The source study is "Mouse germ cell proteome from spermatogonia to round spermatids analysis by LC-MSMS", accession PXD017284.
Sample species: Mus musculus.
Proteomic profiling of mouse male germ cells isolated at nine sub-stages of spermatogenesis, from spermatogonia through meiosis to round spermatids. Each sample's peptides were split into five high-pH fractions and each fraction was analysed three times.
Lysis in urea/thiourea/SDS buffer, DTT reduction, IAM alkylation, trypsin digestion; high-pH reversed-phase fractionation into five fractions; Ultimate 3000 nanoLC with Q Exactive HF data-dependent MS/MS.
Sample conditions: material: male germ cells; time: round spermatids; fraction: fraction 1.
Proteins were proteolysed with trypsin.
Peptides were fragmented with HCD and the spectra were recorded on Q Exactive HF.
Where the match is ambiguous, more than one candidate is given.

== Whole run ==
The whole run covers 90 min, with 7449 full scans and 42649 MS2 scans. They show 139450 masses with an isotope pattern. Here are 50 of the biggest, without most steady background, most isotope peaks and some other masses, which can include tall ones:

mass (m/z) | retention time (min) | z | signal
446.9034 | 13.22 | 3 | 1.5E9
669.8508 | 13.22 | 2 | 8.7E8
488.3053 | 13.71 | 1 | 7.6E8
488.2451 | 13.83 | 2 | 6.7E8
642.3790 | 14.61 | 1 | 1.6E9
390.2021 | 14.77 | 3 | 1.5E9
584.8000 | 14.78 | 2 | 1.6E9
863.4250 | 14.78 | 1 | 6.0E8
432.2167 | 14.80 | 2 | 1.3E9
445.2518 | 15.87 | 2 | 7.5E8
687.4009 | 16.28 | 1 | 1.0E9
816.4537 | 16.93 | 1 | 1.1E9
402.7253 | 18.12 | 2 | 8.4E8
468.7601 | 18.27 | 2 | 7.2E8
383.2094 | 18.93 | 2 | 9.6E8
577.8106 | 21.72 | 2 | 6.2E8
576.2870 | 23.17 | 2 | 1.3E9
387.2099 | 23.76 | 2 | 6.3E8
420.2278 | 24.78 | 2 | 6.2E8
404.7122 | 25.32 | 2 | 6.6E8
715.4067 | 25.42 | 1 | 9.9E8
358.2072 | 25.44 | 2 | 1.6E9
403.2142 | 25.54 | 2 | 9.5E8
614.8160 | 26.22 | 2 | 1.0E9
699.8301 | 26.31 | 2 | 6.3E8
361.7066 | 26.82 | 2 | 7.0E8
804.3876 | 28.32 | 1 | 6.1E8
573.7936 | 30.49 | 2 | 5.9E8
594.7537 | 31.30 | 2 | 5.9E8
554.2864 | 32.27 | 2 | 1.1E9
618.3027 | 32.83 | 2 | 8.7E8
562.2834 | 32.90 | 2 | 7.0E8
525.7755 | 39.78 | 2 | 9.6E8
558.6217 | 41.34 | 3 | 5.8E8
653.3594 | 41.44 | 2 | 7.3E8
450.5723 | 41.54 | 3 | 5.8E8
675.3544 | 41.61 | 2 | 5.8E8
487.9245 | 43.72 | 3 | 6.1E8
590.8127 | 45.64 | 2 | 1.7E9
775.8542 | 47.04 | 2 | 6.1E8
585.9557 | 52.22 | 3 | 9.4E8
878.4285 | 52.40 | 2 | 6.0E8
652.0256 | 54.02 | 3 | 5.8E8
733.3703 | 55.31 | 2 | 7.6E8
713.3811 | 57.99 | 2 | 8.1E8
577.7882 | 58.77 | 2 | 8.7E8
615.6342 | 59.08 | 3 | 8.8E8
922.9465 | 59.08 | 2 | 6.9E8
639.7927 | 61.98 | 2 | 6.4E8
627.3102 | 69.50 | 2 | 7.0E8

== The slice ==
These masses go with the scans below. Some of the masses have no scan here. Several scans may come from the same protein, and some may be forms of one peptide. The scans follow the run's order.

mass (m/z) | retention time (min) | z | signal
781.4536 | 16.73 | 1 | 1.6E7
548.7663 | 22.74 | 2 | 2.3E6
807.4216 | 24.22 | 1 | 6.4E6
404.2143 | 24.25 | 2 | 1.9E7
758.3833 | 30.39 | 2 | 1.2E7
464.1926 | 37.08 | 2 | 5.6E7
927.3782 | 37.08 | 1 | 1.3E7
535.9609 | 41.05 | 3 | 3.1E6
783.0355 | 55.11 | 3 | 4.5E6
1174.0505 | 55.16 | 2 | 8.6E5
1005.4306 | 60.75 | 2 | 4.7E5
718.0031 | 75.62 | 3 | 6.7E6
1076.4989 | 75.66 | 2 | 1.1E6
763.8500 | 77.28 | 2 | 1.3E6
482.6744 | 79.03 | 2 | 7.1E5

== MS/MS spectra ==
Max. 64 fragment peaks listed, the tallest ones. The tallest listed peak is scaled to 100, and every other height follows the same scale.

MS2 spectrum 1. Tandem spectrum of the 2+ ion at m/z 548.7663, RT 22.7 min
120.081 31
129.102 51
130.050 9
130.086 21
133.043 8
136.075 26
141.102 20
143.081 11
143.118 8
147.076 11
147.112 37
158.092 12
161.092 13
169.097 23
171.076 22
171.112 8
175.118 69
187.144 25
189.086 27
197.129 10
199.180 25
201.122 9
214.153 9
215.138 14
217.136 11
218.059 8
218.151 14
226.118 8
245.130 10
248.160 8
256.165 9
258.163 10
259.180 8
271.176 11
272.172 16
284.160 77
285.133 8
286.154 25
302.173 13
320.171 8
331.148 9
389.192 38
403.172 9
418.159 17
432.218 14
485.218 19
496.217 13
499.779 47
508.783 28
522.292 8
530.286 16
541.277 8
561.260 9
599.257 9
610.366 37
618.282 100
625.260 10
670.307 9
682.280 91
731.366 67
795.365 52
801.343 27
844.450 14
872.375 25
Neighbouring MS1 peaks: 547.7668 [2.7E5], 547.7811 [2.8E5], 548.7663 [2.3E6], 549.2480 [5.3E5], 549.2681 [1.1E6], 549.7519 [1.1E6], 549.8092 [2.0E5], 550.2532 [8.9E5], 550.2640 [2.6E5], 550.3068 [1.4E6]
Fragment matches:
175.118	y1 +R
496.217	y4 +SM(+15.99)S
625.260	y5 +E
682.280	y6 +G
795.365	y7 +I
189.086	b2 +ST
302.173	b3 +I
158.092	y1-17
432.218	y4-64
561.260	y5-64
618.282	y6-64
731.366	y7-64
844.450	y8-64
171.076	b2-18
284.160	b3-18
161.092	a2
Candidate: STIIGESM(+15.99)SR
ID confidence: 99%
Next best: nothing close

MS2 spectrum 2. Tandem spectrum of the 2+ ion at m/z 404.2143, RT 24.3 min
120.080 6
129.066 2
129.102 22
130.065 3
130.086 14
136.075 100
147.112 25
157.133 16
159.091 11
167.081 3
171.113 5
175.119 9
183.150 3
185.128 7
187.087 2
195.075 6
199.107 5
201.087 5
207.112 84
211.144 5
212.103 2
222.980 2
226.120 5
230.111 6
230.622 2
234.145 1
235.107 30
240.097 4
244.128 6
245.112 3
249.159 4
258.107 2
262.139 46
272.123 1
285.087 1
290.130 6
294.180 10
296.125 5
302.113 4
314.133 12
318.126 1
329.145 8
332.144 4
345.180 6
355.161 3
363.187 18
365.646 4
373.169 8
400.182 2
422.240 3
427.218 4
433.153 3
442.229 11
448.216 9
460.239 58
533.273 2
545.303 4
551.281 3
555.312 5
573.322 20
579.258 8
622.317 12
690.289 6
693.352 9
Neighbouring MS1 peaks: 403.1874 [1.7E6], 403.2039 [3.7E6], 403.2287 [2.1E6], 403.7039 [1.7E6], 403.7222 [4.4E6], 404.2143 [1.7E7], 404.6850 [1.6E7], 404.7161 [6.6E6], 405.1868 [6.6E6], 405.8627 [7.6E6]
Fragment matches:
147.112	y1 +K
262.139	y2 +D
363.187	y3 +T
460.239	y4 +P
230.622	y4^2
573.322	y5 +L
235.107	b2 +AY
129.102	y1-18
130.086	y1-17
244.128	y2-18
245.112	y2-17
345.180	y3-18
442.229	y4-18
555.312	y5-18
207.112	a2
171.113	internal PT-28
183.150	internal LP-28
199.107	internal PT
211.144	internal LP
296.125	internal PTD-18
314.133	internal PTD
427.218	internal LPTD
136.075	imm(Y)
Candidate: AYLPTDK
ID confidence: 99%
Next best: nothing close

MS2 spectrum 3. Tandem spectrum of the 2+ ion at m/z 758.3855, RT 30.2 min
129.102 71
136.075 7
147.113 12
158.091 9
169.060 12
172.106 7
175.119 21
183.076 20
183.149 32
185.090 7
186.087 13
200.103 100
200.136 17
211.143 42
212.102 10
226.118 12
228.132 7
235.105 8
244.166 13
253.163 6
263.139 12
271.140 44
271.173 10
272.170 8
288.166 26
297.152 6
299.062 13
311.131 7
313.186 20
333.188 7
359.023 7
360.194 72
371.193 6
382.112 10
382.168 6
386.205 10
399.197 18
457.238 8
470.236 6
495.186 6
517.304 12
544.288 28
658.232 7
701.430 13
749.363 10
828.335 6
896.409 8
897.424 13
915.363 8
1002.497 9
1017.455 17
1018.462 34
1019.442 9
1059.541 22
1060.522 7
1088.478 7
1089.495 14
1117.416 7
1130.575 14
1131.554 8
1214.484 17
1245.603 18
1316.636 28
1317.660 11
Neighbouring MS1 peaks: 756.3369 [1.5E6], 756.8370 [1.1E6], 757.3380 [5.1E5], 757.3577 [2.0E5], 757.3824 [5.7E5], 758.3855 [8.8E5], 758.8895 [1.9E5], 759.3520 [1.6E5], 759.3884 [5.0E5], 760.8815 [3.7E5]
Fragment matches:
175.119	y1 +R
517.304	y4 +LQT
701.430	y6 +AI
1059.541	y10
1130.575	y11 +A
1245.603	y12 +D
1316.636	y13 +A
200.136	b2 +AK
271.173	b3 +A
386.205	b4 +D
457.238	b5 +A
158.091	y1-17
253.163	b3-18
Candidate: AKADAGGEDAILQTR
ID confidence: 99%
Next best: nothing close

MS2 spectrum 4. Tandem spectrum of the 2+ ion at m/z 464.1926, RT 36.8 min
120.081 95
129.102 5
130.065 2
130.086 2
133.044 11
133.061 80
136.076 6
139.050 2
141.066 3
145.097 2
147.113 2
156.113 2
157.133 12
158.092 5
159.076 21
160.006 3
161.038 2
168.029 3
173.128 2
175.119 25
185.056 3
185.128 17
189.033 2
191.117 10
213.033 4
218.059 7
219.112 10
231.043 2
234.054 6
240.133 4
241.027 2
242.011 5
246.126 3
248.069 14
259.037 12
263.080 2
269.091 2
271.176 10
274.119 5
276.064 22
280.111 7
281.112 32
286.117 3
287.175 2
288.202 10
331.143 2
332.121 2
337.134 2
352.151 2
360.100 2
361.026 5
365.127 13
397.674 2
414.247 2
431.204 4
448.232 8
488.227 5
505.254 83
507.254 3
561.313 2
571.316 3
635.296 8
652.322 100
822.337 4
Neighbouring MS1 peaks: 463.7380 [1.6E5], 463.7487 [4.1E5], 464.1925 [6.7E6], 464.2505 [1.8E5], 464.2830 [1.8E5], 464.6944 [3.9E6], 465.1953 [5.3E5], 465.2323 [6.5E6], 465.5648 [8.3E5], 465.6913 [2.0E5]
Fragment matches:
175.119	y1 +R
288.202	y2 +L
448.232	y3 +C(+57.02)
505.254	y4 +G
652.322	y5 +F
276.064	b2 +DC(+57.02)
158.092	y1-17
271.176	y2-17
431.204	y3-17
488.227	y4-17
635.296	y5-17
248.069	a2
218.059	internal GC(+57.02)
246.126	internal C(+57.02)L-28
274.119	internal C(+57.02)L
331.143	internal GC(+57.02)L
365.127	internal C(+57.02)FG
120.081	imm(F)
133.044	imm(C(cam))
Candidate: DC(+57.02)FGC(+57.02)LR
ID confidence: 99%
Next best: nothing close

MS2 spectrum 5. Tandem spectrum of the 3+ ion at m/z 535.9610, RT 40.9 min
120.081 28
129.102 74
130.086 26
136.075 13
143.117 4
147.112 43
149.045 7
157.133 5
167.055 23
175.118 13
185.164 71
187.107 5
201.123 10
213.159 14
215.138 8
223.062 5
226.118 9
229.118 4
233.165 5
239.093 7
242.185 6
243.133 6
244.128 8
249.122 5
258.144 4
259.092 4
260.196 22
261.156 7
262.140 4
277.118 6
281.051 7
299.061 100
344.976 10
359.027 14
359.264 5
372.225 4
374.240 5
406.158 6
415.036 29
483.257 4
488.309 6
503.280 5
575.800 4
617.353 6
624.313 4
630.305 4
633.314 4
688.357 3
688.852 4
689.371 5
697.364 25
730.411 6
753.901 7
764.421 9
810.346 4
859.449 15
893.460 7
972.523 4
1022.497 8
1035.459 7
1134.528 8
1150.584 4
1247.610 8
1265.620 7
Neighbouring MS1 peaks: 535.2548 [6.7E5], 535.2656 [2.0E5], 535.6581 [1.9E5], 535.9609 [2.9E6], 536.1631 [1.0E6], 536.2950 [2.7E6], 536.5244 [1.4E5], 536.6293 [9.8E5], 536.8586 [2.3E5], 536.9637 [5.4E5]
Fragment matches:
147.112	y1 +K
260.196	y2 +L
359.264	y3 +V
488.309	y4 +E
617.353	y5 +E
764.421	y6 +F
893.460	y7 +E
1022.497	y8 +E
1150.584	y9 +K
575.800	y9^2
1265.620	y10 +D
633.314	y10^2
697.364	y11^2 +K
753.901	y12^2 +I
213.159	b2 +VI
1247.610	b10
624.313	b10^2
129.102	y1-18
130.086	y1-17
242.185	y2-18
688.357	y11-18^2
688.852	y11-17^2
185.164	a2
201.123	internal EV-28
229.118	internal EV
244.128	internal KD
249.122	internal EF-28
258.144	internal KE
259.092	internal EE
277.118	internal EF
372.225	internal KDK
406.158	internal EEF
120.081	imm(F)
Candidate: VIKDKEEFEEVLK
ID confidence: 99%
Next best: nothing close
Likely co-fragmented peptide: VLENIELNK, charge 2, m/z 536.30; its peaks: y2 261.156, y3 374.240, y4 503.280, y6 730.411, y7 859.449

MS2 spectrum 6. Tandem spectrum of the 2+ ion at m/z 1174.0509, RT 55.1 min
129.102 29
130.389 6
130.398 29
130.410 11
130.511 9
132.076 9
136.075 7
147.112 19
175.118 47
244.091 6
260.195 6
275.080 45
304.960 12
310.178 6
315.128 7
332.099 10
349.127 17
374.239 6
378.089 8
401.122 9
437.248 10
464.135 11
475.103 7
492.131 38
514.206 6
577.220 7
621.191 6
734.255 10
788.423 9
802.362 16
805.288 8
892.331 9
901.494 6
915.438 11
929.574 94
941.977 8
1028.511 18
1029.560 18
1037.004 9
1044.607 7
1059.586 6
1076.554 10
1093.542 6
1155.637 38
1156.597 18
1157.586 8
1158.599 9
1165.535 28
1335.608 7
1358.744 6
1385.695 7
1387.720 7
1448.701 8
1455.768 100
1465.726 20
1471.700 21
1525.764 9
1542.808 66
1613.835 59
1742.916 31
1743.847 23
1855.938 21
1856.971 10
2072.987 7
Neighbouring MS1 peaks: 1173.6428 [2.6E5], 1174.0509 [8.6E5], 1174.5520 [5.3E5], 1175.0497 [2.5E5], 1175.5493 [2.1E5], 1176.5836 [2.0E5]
Fragment matches:
147.112	y1 +K
260.195	y2 +L
374.239	y3 +N
788.423	y6 +REE
901.494	y7 +L
1029.560	y8 +Q
1158.599	y9 +E
1358.744	y11 +SL
1455.768	y12 +P
1542.808	y13 +S
1613.835	y14 +A
1742.916	y15 +E
1855.938	y16 +L
2072.987	y18 +GC(+57.02)
1037.004	y18^2
275.080	b2 +NC(+57.02)
332.099	b3 +G
492.131	b4 +C(+57.02)
734.255	b6 +LE
805.288	b7 +A
892.331	b8 +S
129.102	y1-18
1525.764	y13-17
1028.511	y18-17^2
475.103	b4-17
464.135	a4
1165.535	prec-17^2
244.091	internal EN
378.089	internal C(+57.02)GC(+57.02)
Candidate: NC(+57.02)GC(+57.02)LEASPSLEQLREENLK
ID confidence: 99%
Next best: nothing close

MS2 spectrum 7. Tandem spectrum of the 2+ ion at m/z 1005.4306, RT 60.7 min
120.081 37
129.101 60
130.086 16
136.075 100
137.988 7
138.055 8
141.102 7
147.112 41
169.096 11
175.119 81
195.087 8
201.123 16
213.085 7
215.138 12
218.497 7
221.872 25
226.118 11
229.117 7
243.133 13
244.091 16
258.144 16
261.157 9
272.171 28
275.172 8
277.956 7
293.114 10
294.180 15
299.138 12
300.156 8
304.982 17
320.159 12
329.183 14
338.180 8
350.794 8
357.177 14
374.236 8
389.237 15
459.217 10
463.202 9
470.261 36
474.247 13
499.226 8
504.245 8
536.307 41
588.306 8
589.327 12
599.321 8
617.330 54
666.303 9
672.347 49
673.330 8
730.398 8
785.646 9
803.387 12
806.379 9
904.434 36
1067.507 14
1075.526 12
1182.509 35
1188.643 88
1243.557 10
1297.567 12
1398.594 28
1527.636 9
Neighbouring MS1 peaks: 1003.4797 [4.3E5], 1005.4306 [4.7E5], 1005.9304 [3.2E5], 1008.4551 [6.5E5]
Fragment matches:
175.119	y1 +R
474.247	y4 +PAM
672.347	y6 +PT
803.387	y7 +M
904.434	y8 +T
1067.507	y9 +Y
1182.509	y10 +N(+0.98)
1398.594	y12 +TD
1527.636	y13 +E
320.159	b3 +VGY
129.101	a2
136.075	imm(Y)
Candidate: VGYYETDN(+0.98)YTMPTPAMR
ID confidence: 99%
Next best: nothing close

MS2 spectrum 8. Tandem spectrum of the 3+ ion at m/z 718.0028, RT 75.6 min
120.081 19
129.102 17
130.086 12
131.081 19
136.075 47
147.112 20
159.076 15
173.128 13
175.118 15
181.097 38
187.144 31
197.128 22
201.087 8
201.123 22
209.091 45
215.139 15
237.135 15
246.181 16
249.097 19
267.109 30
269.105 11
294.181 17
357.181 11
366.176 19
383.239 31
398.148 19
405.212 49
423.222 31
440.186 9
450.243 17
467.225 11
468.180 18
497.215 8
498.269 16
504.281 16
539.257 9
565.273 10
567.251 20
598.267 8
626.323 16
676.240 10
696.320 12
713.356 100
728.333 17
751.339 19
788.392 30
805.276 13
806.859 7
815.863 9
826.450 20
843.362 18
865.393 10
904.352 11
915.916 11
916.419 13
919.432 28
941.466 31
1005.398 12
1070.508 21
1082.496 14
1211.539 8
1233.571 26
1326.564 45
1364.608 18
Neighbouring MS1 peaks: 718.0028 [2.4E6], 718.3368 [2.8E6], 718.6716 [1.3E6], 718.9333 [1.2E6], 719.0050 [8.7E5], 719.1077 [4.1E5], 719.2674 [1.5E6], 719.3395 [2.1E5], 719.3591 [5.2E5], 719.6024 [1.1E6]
Fragment matches:
147.112	y1 +K
246.181	y2 +V
383.239	y3 +H
498.269	y4 +D
626.323	y5 +Q
713.356	y6 +S
357.181	y6^2
941.466	y8 +DI
1070.508	y9 +E
1233.571	y10 +Y
1364.608	y11 +M
751.339	y12^2 +H
815.863	y13^2 +E
865.393	y14^2 +V
915.916	y15^2 +T
209.091	b2 +(-17.03)-QP
423.222	b4 +LT
788.392	b7 +VEH
919.432	b8 +M
1082.496	b9 +Y
1211.539	b10 +E
1326.564	b11 +D
129.102	y1-18
130.086	y1-17
806.859	y13-18^2
405.212	b4-18
504.281	b5-18
181.097	a2
294.181	a3
173.128	internal TV-28
187.144	internal LT-28
197.128	internal LT-18
201.123	internal TV
215.139	internal LT
237.135	internal HV
249.097	internal EH-18
267.109	internal EH
269.105	internal HM
366.176	internal VEH
398.148	internal EHM
467.225	internal TVEH
468.180	internal SQDH
497.215	internal VEHM
136.075	imm(Y)
916.419	y15^2+i
Candidate: (-17.03)-QPLTVEHMYEDISQDHVK
ID confidence: 99%
Next best: nothing close

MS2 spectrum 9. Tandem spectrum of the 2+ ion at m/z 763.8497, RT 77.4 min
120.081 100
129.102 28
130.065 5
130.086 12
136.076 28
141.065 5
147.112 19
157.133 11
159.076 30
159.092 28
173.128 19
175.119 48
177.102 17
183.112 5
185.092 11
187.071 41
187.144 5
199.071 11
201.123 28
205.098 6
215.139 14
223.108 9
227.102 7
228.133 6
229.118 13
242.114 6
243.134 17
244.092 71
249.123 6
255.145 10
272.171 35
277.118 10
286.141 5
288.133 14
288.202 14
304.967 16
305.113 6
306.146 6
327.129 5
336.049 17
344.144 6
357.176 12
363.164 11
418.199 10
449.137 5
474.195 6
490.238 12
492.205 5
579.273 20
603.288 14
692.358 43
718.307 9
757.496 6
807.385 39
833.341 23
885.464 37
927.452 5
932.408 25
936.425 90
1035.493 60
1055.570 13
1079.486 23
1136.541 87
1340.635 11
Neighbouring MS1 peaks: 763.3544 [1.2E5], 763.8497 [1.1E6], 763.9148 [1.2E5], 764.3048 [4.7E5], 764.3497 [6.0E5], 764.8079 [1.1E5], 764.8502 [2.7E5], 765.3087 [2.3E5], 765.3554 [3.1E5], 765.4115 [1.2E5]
Fragment matches:
175.119	y1 +R
288.202	y2 +L
579.273	y4 +C(+57.02)M
692.358	y5 +I
807.385	y6 +D
936.425	y7 +E
1035.493	y8 +V
1136.541	y9 +T
1340.635	y11 +GF
187.071	b2 +DA
244.092	b3 +G
492.205	b5 +FT
474.195	b5-18
159.076	a2
173.128	internal TV-28
177.102	internal GF-28
183.112	internal TV-18
201.123	internal TV
205.098	internal GF
229.118	internal VE
249.123	internal FT
288.133	internal GFT-18
306.146	internal GFT
344.144	internal VED
120.081	imm(F)
Candidate: DAGFTVEDIC(+57.02)MLR
ID confidence: 99%
Next best: nothing close

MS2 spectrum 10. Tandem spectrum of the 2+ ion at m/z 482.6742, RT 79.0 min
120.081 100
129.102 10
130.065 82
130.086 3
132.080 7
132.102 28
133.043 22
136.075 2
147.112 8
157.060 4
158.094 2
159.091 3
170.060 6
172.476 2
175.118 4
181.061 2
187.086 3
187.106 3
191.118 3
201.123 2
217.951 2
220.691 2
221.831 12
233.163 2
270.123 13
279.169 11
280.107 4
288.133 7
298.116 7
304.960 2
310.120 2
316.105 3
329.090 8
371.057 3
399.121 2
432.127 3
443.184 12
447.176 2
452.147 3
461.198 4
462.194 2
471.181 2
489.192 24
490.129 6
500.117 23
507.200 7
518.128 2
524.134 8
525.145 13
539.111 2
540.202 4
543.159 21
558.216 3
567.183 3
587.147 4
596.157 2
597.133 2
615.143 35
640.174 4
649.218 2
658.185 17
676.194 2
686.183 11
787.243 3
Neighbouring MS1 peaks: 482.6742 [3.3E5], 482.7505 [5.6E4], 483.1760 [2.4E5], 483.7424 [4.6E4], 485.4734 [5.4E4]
Fragment matches:
132.102	y1 +L
279.169	y2 +F
489.192	y4 +D(+23.96)A
649.218	y5 +C(+57.02)
615.143	b4
686.183	b5 +A
471.181	y4-18
298.116	b2-18
597.133	b4-18
288.133	a2
587.147	a4
658.185	a5
371.057	internal C(+57.02)D(+23.96)A
518.128	internal C(+57.02)D(+23.96)AF
120.081	imm(F)
133.043	imm(C(cam))
159.091	imm(W)
Candidate: EWC(+57.02)DAFL plus an aluminium ion in place of three protons (+23.958 Da), site not determined
ID confidence: 90%
Next best: nothing close

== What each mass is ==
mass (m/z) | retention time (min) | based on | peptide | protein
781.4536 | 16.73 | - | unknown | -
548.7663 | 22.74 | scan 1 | STIIGESM(+15.99)SR | Rars1
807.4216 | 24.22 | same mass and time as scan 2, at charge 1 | AYLPTDK | Atg3
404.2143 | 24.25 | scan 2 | AYLPTDK | Atg3
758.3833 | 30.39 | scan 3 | AKADAGGEDAILQTR | Atg3
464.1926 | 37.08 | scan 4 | DC(+57.02)FGC(+57.02)LR | Banf1
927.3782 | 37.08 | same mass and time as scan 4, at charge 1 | DC(+57.02)FGC(+57.02)LR | Banf1
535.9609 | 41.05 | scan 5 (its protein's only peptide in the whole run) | VIKDKEEFEEVLK | Txndc2 (rests on one peptide)
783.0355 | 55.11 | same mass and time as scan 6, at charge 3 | NC(+57.02)GC(+57.02)LEASPSLEQLREENLK | Rars1
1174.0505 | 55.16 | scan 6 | NC(+57.02)GC(+57.02)LEASPSLEQLREENLK | Rars1
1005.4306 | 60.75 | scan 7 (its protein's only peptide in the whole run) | VGYYETDN(+0.98)YTMPTPAMR | Faah (rests on one peptide)
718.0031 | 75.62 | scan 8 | (-17.03)-QPLTVEHMYEDISQDHVK | Atg3
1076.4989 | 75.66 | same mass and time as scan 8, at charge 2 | (-17.03)-QPLTVEHMYEDISQDHVK | Atg3
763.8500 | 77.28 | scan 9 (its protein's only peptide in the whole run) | DAGFTVEDIC(+57.02)MLR | Mtmr14 (rests on one peptide)
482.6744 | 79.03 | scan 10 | EWC(+57.02)DAFL, carrying an aluminium ion in place of three protons (+23.958 Da) at an undetermined site | Banf1

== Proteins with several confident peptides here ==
- Scans 1 and 6: 2 peptides of Arginine--tRNA ligase, cytoplasmic (Rars1, Q9D0I9). These scans cover residues 31-50 and 214-223 of its 660 residues.
- Scans 2, 3 and 8: 3 peptides of Ubiquitin-like-conjugating enzyme ATG3 (Atg3, Q9CPX6). These scans cover residues 65-71, 184-198 and 225-242 of its 314 residues.
- Scans 4 and 10: 2 peptides of Barrier-to-autointegration factor (Banf1, O54962). These scans cover residues 76-89 of its 89 residues.